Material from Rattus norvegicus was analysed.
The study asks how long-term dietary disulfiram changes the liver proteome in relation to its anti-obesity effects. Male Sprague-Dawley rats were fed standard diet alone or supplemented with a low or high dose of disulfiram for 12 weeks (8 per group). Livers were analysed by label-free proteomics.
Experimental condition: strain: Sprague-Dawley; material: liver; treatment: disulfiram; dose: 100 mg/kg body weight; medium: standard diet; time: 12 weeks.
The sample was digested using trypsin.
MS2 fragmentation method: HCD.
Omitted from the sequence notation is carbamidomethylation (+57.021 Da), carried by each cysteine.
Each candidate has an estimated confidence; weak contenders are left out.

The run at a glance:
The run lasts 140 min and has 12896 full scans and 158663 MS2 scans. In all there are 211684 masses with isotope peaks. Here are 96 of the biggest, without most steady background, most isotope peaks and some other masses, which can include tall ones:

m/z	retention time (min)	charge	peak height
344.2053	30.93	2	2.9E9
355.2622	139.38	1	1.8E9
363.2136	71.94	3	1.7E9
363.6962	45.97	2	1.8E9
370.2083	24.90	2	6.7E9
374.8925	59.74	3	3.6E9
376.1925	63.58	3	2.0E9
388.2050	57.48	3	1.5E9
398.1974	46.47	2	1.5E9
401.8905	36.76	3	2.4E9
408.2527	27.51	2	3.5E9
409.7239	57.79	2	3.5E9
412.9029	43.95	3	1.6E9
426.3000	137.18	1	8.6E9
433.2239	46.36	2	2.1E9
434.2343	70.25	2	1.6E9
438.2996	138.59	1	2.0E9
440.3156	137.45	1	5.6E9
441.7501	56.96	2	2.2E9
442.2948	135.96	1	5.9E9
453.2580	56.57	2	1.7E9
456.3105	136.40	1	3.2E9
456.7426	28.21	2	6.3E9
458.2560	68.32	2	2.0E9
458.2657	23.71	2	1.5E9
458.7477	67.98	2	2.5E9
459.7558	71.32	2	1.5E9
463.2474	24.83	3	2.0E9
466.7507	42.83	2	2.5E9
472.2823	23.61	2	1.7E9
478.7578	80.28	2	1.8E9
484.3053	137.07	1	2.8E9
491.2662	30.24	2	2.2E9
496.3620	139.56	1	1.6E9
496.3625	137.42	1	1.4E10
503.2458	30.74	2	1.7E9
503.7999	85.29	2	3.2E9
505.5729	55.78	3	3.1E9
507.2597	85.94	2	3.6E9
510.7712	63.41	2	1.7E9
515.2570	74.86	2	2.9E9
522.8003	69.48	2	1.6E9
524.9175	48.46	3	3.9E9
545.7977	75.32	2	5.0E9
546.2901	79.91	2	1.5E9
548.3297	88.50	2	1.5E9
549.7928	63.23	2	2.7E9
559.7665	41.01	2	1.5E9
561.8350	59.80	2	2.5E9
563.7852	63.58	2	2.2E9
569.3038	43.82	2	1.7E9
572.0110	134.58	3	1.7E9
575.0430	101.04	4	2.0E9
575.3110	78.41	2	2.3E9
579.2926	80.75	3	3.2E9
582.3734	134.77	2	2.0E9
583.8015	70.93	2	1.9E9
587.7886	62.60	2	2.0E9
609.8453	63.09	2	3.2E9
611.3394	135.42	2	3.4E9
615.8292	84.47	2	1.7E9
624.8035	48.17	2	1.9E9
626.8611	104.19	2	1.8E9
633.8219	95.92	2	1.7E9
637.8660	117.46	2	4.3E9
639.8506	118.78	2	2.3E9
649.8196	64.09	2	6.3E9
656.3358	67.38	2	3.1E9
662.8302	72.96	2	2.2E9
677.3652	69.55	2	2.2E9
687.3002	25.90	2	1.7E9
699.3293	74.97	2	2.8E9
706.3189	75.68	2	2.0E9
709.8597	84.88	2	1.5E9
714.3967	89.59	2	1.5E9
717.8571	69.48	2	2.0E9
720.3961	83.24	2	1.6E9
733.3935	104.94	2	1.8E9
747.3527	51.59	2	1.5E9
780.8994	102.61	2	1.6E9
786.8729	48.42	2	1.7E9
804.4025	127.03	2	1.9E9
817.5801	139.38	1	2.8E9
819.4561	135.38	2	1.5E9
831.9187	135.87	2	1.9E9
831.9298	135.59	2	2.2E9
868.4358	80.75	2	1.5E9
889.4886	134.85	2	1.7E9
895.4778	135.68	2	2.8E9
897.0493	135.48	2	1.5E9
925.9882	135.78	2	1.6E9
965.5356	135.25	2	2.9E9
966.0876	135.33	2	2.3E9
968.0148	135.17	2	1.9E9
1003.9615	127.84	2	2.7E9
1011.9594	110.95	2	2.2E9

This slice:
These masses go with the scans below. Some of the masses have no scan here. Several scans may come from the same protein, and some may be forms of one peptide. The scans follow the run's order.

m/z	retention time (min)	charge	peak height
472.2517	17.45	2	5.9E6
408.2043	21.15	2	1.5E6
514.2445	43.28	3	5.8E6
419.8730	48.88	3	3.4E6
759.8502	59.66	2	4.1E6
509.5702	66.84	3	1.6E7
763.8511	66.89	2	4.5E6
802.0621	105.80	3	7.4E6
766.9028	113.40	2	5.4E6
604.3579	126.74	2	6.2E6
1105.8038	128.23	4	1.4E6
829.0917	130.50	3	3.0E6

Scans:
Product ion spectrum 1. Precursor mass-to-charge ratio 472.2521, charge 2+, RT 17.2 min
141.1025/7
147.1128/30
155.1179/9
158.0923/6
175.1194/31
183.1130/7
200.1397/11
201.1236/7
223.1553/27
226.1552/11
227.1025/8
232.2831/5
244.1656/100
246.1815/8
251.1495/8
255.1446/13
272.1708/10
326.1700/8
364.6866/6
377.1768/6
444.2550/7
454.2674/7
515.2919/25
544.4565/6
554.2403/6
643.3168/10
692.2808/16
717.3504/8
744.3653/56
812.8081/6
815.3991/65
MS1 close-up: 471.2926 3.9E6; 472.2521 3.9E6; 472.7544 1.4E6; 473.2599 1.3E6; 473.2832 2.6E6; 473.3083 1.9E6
Top hit: KAGGDATAPR
Reliability: 0.99
Source protein: Large ribosomal subunit protein eL6 (Rpl6, P21533)
Fragment annotation: 158.0923 (y1-17) | 175.1194 (y1) | 183.1130 (b2-17) | 200.1397 (b2) | 255.1446 (y2-17) | 272.1708 (y2) | 444.2550 (y4) | 515.2919 (y5) | 744.3653 (y8) | 815.3991 (y9)

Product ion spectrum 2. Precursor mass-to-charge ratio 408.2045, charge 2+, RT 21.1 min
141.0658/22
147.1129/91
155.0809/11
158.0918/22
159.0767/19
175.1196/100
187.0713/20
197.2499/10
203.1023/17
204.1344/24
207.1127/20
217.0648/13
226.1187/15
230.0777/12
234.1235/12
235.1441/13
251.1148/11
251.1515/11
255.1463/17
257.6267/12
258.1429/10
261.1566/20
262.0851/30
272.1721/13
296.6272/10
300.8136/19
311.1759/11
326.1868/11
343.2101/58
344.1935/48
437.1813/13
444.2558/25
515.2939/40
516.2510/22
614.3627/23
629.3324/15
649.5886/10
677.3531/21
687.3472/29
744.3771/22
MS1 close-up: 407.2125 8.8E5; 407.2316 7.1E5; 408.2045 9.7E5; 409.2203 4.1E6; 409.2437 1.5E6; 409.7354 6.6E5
Against scan 1, the neutral mass is about 128.10 Da lighter. The peaks in common include scan 1's y1, y2, y4, y5 and y8.
Top hit: AGGDATAPR
Reliability: 0.99
Source protein: Large ribosomal subunit protein eL6 (Rpl6, P21533)
Fragment annotation: 158.0918 (a3) | 175.1196 (y1) | 230.0777 (internal-GGD) | 255.1463 (y2-17) | 272.1721 (y2) | 326.1868 (y3-17) | 343.2101 (y3) | 444.2558 (y4) | 515.2939 (y5) | 687.3472 (y7) | 744.3771 (y8)

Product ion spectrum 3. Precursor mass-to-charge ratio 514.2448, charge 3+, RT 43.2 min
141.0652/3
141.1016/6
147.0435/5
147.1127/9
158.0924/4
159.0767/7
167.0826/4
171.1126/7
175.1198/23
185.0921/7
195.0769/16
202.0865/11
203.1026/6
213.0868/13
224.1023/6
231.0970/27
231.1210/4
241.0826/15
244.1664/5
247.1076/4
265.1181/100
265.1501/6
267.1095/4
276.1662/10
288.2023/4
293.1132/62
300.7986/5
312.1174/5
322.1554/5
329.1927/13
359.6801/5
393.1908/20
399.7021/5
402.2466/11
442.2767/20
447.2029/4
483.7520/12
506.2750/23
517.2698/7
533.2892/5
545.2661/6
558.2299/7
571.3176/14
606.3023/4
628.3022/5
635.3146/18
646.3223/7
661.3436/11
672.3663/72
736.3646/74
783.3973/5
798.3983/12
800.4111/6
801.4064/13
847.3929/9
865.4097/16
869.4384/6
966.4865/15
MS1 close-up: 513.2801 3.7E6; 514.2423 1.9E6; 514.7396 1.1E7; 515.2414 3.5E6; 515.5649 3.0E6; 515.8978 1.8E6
Top hit: EEASGTPAHQMNLR
Reliability: 0.99
Source protein: FERM domain containing kindlin 2 (Fermt2, A0A8I6G699)
Fragment annotation: 158.0924 (y1-17) | 175.1198 (y1) | 231.0970 (a2) | 241.0826 (b2-18) | 288.2023 (y2) | 312.1174 (b3-18) | 399.7021 (y6^2) | 402.2466 (y3) | 483.7520 (y8^2) | 533.2892 (y4) | 606.3023 (y11^2) | 661.3436 (y5) | 798.3983 (y6) | 869.4384 (y7) | 966.4865 (y8)
Probably mixed in: YETELAM[Oxidation]R (2+, m/z 514.74): 293.1132 (b2) | 322.1554 (y2) | 393.1908 (y3) | 506.2750 (y4) | 635.3146 (y5) | 736.3646 (y6) | 865.4097 (y7)

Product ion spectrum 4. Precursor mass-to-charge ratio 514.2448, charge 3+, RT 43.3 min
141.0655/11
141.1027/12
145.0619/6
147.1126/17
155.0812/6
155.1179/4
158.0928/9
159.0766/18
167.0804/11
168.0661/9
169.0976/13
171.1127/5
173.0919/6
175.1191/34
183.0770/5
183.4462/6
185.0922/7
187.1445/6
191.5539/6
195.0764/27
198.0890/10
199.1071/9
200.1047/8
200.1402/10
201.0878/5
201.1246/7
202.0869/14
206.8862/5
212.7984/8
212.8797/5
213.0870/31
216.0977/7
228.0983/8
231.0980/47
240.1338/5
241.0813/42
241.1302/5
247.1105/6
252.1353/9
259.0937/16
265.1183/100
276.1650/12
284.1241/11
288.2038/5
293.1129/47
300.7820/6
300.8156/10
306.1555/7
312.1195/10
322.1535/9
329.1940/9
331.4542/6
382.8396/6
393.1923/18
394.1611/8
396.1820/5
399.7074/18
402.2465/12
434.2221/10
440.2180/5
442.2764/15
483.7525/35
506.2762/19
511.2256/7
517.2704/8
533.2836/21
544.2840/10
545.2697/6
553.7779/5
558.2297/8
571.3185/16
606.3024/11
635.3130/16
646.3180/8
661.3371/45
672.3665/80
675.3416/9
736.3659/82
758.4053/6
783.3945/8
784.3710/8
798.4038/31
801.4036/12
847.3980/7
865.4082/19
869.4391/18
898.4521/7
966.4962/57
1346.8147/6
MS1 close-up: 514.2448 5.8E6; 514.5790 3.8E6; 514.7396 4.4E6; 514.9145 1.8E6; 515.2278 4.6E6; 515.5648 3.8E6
The same precursor as scan 3 and at about the same time. Recurring here: that scan's y4, y5, y6, y6^2, y7, y8, y8^2 and y11^2.
Top hit: EEASGTPAHQMNLR
Reliability: 0.99
Source protein: FERM domain containing kindlin 2 (Fermt2, A0A8I6G699)
Fragment annotation: 158.0928 (y1-17) | 175.1191 (y1) | 198.0890 (internal-ASG-18) | 216.0977 (internal-ASG) | 231.0980 (a2) | 241.0813 (b2-18) | 259.0937 (b2) | 288.2038 (y2) | 306.1555 (internal-PAH) | 312.1195 (b3-18) | 399.7074 (y6^2) | 402.2465 (y3) | 483.7525 (y8^2) | 533.2836 (y4) | 553.7779 (y10-18^2) | 606.3024 (y11^2) | 661.3371 (y5) | 798.4038 (y6) | 869.4391 (y7) | 966.4962 (y8)
Probably mixed in: YETELAM[Oxidation]R (2+, m/z 514.74): 293.1129 (b2) | 322.1535 (y2) | 393.1923 (y3) | 394.1611 (b3) | 506.2762 (y4) | 736.3659 (y6) | 865.4082 (y7)

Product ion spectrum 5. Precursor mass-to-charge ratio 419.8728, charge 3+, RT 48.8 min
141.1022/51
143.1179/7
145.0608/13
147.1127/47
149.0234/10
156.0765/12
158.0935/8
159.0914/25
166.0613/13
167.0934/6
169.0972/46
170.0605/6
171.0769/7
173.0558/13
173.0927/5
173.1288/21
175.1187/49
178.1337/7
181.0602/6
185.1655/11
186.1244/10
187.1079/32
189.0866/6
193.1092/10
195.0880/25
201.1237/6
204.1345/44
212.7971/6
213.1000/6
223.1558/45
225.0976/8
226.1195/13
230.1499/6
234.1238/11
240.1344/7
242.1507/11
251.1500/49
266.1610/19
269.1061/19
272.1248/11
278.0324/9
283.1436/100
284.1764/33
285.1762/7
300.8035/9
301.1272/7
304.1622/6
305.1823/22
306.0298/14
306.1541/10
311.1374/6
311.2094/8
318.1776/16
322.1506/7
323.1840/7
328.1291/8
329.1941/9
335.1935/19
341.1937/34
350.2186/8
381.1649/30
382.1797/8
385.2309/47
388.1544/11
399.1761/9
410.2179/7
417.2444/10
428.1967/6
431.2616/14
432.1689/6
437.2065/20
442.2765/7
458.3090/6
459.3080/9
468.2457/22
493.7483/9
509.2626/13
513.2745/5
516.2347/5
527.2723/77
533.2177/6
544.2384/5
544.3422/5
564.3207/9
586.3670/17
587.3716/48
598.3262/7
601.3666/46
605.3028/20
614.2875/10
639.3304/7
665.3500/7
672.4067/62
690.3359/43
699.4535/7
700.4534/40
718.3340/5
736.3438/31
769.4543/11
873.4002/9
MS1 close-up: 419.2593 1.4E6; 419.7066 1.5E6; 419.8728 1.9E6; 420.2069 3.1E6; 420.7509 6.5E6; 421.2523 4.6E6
Top hit: GDVLHMHYTGK
Reliability: 0.99
Source protein: peptidylprolyl isomerase (Fkbp2, D3ZZR9)
Fragment annotation: 145.0608 (a2) | 147.1127 (y1) | 173.0558 (b2) | 186.1244 (y2-18) | 187.1079 (y2-17) | 204.1345 (y2) | 272.1248 (b3) | 305.1823 (y3) | 428.1967 (y7-18^2) | 437.2065 (y7^2) | 468.2457 (y4) | 493.7483 (y8^2) | 605.3028 (y5) | 718.3340 (y6-18) | 736.3438 (y6) | 873.4002 (y7)
Probably mixed in: APAGILNGK (2+, m/z 420.75): 169.0972 (b2) | 240.1344 (b3) | 318.1776 (y3) | 431.2616 (y4) | 544.3422 (y5) | 601.3666 (y6) | 672.4067 (y7) | 769.4543 (y8)

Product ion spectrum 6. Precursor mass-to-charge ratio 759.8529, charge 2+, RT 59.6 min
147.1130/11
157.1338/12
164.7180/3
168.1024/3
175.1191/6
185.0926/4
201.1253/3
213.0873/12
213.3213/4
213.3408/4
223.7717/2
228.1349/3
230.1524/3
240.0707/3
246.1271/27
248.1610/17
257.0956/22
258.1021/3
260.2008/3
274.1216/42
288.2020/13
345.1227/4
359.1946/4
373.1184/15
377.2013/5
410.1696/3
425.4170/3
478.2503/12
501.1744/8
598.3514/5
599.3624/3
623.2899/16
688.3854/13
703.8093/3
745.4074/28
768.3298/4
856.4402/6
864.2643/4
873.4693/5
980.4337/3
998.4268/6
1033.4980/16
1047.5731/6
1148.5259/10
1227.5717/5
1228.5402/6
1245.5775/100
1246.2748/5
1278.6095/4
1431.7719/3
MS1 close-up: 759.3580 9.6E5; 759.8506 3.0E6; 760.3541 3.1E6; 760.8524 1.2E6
Top hit: ICPDCQGPLTETK
Reliability: 0.99
Source protein: Probable proline--tRNA ligase, mitochondrial (Pars2, Q5M7W7)
Fragment annotation: 147.1130 (y1) | 185.0926 (internal-PD-28) | 213.0873 (internal-PD) | 230.1524 (y2-18) | 246.1271 (a2) | 248.1610 (y2) | 274.1216 (b2) | 359.1946 (y3-18) | 373.1184 (internal-CPD) | 377.2013 (y3) | 478.2503 (y4) | 501.1744 (internal-PDCQ) | 623.2899 (y11^2) | 688.3854 (y6) | 745.4074 (y7) | 856.4402 (y8-17) | 873.4693 (y8) | 1033.4980 (y9) | 1148.5259 (y10) | 1227.5717 (y11-18) | 1228.5402 (y11-17) | 1245.5775 (y11)

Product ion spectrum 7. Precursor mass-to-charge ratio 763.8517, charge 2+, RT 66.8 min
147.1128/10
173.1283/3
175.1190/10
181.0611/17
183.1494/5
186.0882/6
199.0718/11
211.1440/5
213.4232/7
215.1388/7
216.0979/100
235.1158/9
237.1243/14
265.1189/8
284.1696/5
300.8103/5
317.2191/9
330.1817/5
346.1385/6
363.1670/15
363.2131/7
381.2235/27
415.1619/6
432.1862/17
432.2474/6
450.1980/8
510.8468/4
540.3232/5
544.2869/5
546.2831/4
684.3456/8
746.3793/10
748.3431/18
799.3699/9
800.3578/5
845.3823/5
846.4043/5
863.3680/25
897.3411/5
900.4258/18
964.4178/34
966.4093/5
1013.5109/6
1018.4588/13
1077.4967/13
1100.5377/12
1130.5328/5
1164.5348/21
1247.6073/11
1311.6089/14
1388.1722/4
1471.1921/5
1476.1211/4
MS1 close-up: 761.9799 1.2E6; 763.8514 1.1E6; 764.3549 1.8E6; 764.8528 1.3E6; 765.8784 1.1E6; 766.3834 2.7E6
Top hit: SQFSLTN[Deamidated]GM[Oxidation]YPHK
Reliability: 0.98
Source protein: Large ribosomal subunit protein eL6 (Rpl6, P21533)
Fragment annotation: 147.1128 (y1) | 199.0718 (b2-17) | 215.1388 (internal-LT) | 216.0979 (b2) | 284.1696 (y2) | 346.1385 (b3-17) | 363.1670 (b3) | 363.2131 (y3-18) | 381.2235 (y3) | 432.1862 (y7^2) | 450.1980 (b4) | 544.2869 (y4) | 684.3456 (y6-64) | 748.3431 (y6) | 799.3699 (y7-64) | 863.3680 (y7) | 900.4258 (y8-64) | 964.4178 (y8) | 1077.4967 (y9) | 1100.5377 (y10-64) | 1164.5348 (y10) | 1247.6073 (y11-64) | 1311.6089 (y11)

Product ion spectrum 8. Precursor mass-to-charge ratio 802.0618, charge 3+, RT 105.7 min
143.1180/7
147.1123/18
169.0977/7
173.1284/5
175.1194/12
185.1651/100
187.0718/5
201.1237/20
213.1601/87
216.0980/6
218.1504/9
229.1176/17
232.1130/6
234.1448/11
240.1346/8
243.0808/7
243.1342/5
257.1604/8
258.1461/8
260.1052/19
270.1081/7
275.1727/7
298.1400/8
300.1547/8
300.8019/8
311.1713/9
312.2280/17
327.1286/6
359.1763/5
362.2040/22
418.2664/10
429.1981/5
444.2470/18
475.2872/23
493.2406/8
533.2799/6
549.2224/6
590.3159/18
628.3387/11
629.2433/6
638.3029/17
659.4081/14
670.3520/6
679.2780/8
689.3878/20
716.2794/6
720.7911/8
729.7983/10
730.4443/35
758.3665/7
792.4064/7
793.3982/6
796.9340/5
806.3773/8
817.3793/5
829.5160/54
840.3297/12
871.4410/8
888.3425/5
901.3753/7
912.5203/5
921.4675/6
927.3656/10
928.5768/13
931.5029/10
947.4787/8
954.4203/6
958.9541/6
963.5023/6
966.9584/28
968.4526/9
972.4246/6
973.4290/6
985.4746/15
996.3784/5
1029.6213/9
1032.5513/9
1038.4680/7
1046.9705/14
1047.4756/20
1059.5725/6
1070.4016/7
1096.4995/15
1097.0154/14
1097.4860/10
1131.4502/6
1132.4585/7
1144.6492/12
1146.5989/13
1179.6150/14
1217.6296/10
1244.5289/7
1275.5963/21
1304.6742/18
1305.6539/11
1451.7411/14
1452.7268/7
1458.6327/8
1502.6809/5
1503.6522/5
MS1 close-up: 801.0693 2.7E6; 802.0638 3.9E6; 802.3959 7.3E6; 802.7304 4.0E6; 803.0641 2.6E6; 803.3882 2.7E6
Top hit: LVVCPSCHFSANTEIVDLSQK
Reliability: 0.99
Source protein: Probable proline--tRNA ligase, mitochondrial (Pars2, Q5M7W7)
Fragment annotation: 147.1123 (y1) | 185.1651 (a2) | 213.1601 (b2) | 257.1604 (y2-18) | 258.1461 (y2-17) | 275.1727 (y2) | 312.2280 (b3) | 359.1763 (internal-VVC) | 362.2040 (y3) | 475.2872 (y4) | 590.3159 (y5) | 689.3878 (y6) | 716.2794 (internal-PSCHFS) | 931.5029 (y8) | 966.9584 (y17^2) | 1032.5513 (y9) | 1038.4680 (y18-17^2) | 1046.9705 (y18^2) | 1047.4756 (y18^2 M+1) | 1096.4995 (y19^2) | 1146.5989 (y10) | 1217.6296 (y11) | 1304.6742 (y12) | 1451.7411 (y13)

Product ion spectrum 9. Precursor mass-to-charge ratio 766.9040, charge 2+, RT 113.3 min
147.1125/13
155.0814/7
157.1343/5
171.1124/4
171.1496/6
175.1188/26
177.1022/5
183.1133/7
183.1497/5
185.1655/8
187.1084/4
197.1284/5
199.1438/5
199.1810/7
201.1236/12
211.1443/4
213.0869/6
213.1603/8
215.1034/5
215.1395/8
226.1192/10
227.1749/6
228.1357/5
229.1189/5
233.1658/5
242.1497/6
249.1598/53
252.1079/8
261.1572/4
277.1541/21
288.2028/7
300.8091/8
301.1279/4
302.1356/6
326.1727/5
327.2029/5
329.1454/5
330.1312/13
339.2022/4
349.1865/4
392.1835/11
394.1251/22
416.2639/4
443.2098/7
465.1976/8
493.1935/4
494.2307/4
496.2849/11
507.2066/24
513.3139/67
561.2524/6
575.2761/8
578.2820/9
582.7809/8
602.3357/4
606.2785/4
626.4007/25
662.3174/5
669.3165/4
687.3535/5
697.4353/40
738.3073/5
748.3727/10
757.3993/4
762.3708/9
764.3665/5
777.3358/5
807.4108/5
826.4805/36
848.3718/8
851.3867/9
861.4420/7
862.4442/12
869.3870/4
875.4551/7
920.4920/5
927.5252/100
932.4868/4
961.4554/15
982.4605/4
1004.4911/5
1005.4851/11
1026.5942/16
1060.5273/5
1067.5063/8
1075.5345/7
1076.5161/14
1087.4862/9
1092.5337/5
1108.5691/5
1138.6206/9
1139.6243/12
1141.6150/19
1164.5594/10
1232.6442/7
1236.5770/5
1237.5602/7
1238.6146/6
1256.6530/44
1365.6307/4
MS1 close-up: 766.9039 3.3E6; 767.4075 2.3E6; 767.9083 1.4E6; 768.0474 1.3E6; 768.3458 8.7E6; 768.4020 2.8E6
Top hit: LYDDVTEALPQLR
Reliability: 0.99
Source protein: Probable proline--tRNA ligase, mitochondrial (Pars2, Q5M7W7)
Fragment annotation: 175.1188 (y1) | 183.1133 (internal-VT-18) | 183.1497 (internal-LP-28) | 187.1084 (internal-DV-28) | 201.1236 (internal-VT) | 211.1443 (internal-LP) | 215.1034 (internal-DV) | 226.1192 (internal-PQ) | 242.1497 (internal-QL) | 249.1598 (a2) | 277.1541 (b2) | 288.2028 (y2) | 302.1356 (internal-TEA) | 330.1312 (internal-DDV) | 339.2022 (internal-LPQ) | 392.1835 (b3) | 394.1251 (internal-YDD) | 416.2639 (y3) | 493.1935 (internal-YDDV) | 496.2849 (y4-17) | 507.2066 (b4) | 513.3139 (y4) | 578.2820 (a5) | 606.2785 (b5) | 626.4007 (y5) | 697.4353 (y6) | 826.4805 (y7) | 927.5252 (y8) | 1026.5942 (y9) | 1141.6150 (y10) | 1238.6146 (y11-18) | 1256.6530 (y11)

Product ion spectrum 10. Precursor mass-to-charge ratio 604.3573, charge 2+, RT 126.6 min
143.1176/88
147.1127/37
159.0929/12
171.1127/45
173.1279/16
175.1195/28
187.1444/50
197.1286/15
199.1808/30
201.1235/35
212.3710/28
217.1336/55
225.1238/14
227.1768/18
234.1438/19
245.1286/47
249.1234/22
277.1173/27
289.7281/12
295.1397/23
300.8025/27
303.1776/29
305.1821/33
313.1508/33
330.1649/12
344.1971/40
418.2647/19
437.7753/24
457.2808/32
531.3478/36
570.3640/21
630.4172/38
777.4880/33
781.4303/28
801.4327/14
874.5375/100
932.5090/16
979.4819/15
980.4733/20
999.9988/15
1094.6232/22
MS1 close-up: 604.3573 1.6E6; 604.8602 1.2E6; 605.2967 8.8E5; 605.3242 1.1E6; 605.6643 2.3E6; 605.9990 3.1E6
Top hit: LGYPFVIIASK
Reliability: 0.99
Source protein: Probable proline--tRNA ligase, mitochondrial (Pars2, Q5M7W7)
Fragment annotation: 143.1176 (a2) | 147.1127 (y1) | 171.1127 (b2) | 199.1808 (internal-II-28) | 217.1336 (internal-PF-28) | 227.1768 (internal-II) | 234.1438 (y2) | 245.1286 (internal-PF) | 305.1821 (y3) | 344.1971 (internal-PFV) | 418.2647 (y4) | 437.7753 (y8^2) | 457.2808 (internal-PFVI) | 531.3478 (y5) | 570.3640 (internal-PFVII) | 630.4172 (y6) | 777.4880 (y7) | 874.5375 (y8) | 1094.6232 (y10)

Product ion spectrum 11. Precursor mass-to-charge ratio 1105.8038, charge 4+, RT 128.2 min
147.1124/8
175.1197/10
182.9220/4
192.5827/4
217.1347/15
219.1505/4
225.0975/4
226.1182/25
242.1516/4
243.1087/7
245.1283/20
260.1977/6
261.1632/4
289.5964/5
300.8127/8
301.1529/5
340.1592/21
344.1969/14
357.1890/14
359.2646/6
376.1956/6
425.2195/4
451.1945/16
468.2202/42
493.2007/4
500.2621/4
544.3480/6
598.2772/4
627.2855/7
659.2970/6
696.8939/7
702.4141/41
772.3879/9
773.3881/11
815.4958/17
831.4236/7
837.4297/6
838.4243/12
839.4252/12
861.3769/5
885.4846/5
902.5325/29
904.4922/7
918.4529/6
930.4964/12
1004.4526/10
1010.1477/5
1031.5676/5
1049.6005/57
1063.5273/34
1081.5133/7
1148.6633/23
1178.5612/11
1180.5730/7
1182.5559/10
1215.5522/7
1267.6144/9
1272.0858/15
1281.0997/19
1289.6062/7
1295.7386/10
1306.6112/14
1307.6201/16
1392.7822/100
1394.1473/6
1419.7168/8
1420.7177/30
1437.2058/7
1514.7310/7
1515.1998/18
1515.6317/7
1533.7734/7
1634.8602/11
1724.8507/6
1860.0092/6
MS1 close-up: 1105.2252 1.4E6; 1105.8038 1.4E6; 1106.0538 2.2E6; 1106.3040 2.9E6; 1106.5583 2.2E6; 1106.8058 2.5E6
Top hit: KGDVLHMHYTGKLEDGTEFDSSLPQNQPFVFSLGTGQVIK
Reliability: 0.90
Source protein: peptidylprolyl isomerase (Fkbp2, D3ZZR9)
Fragment annotation: 147.1124 (y1) | 217.1347 (internal-PF-28) | 226.1182 (internal-PQ) | 243.1087 (internal-QN) | 245.1283 (internal-PF) | 260.1977 (y2) | 301.1529 (b3) | 340.1592 (internal-PQN) | 344.1969 (internal-PFV) | 359.2646 (y3) | 468.2202 (internal-PQNQ) | 544.3480 (y5) | 696.8939 (y13^2) | 702.4141 (y7) | 815.4958 (y8) | 902.5325 (y9) | 918.4529 (b8) | 930.4964 (y17^2) | 1010.1477 (b27^3) | 1049.6005 (y10) | 1063.5273 (b9-18) | 1081.5133 (b9) | 1148.6633 (y11) | 1182.5559 (b10) | 1215.5522 (b22-18^2) | 1272.0858 (b23-18^2) | 1281.0997 (b23^2) | 1295.7386 (y12) | 1392.7822 (y13) | 1514.7310 (b27^2) | 1634.8602 (y15) | 1724.8507 (b15) | 1860.0092 (y17)

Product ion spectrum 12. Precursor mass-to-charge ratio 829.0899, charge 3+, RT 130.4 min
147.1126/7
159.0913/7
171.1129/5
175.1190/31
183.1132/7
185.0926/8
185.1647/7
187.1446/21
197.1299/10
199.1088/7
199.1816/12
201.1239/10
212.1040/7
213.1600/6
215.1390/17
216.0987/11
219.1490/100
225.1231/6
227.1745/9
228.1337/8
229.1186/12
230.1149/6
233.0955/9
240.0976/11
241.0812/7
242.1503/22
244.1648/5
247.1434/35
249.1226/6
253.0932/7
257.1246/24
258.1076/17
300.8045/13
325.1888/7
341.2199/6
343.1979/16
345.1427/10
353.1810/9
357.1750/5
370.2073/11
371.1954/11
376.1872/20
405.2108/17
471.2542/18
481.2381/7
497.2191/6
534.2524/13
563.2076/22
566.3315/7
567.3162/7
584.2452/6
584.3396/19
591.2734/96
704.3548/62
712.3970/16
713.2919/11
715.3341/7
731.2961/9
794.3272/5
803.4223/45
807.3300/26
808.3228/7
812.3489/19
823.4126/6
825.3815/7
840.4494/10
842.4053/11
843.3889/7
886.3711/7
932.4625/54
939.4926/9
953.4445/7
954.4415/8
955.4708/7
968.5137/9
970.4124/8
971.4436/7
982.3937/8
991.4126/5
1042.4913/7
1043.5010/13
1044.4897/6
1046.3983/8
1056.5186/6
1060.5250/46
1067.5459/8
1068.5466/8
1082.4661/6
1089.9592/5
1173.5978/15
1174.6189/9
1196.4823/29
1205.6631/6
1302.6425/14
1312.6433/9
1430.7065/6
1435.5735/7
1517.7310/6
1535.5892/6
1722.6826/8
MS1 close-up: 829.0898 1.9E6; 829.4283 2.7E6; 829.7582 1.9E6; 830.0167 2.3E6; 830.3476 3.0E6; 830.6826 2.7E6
Top hit: TLQQLQQQSQELQEVLGETER
Reliability: 0.99
Source protein: V-type proton ATPase subunit a (Tcirg1, A0A8I5ZND3)
Fragment annotation: 171.1129 (internal-LG) | 175.1190 (y1) | 185.1647 (internal-VL-28) | 187.1446 (a2) | 197.1299 (b2-18) | 201.1239 (internal-EV-28) | 213.1600 (internal-VL) | 215.1390 (b2) | 216.0987 (internal-QS) | 229.1186 (internal-EV) | 230.1149 (internal-QE-28) | 240.0976 (internal-QE-18) | 242.1503 (internal-LQ) | 257.1246 (internal-QQ) | 258.1076 (internal-QE) | 325.1888 (b3-18) | 343.1979 (b3) | 357.1750 (internal-QEV) | 370.2073 (internal-LQQ) | 405.2108 (y3) | 471.2542 (b4) | 534.2524 (y4) | 566.3315 (b5-18) | 567.3162 (b5-17) | 584.3396 (b5) | 591.2734 (y5) | 704.3548 (y6) | 712.3970 (b6) | 803.4223 (y7) | 823.4126 (y14^2) | 840.4494 (b7) | 932.4625 (y8) | 968.5137 (b8) | 1043.5010 (y9-17) | 1060.5250 (y9) | 1173.5978 (y10) | 1302.6425 (y11) | 1312.6433 (b11) | 1430.7065 (y12) | 1517.7310 (y13)

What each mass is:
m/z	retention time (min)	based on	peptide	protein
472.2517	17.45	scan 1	KAGGDATAPR	Rpl6
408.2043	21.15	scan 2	AGGDATAPR	Rpl6
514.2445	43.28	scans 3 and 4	EEASGTPAHQMNLR	Fermt2
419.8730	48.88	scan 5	GDVLHMHYTGK	Fkbp2
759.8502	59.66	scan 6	ICPDCQGPLTETK	Pars2
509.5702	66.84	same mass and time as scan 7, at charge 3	SQFSLTN[Deamidated]GM[Oxidation]YPHK	Rpl6
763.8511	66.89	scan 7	SQFSLTN[Deamidated]GM[Oxidation]YPHK	Rpl6
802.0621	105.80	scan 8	LVVCPSCHFSANTEIVDLSQK	Pars2
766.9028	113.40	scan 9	LYDDVTEALPQLR	Pars2
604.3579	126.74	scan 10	LGYPFVIIASK	Pars2
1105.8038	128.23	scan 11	KGDVLHMHYTGKLEDGTEFDSSLPQNQPFVFSLGTGQVIK	Fkbp2
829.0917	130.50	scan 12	TLQQLQQQSQELQEVLGETER	Tcirg1

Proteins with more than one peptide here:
- Scans 1, 2 and 7: 3 peptides of Large ribosomal subunit protein eL6 (Rpl6, P21533). These scans cover residues 20-29 and 283-295 of its 298 residues.
- Scans 5 and 11: 2 peptides of peptidylprolyl isomerase (Fkbp2, D3ZZR9). These scans cover residues 108-147 of its 202 residues.
- Scans 6, 8, 9 and 10: 4 peptides of Probable proline--tRNA ligase, mitochondrial (Pars2, Q5M7W7). These scans cover residues 270-303, 393-405 and 428-438 of its 475 residues.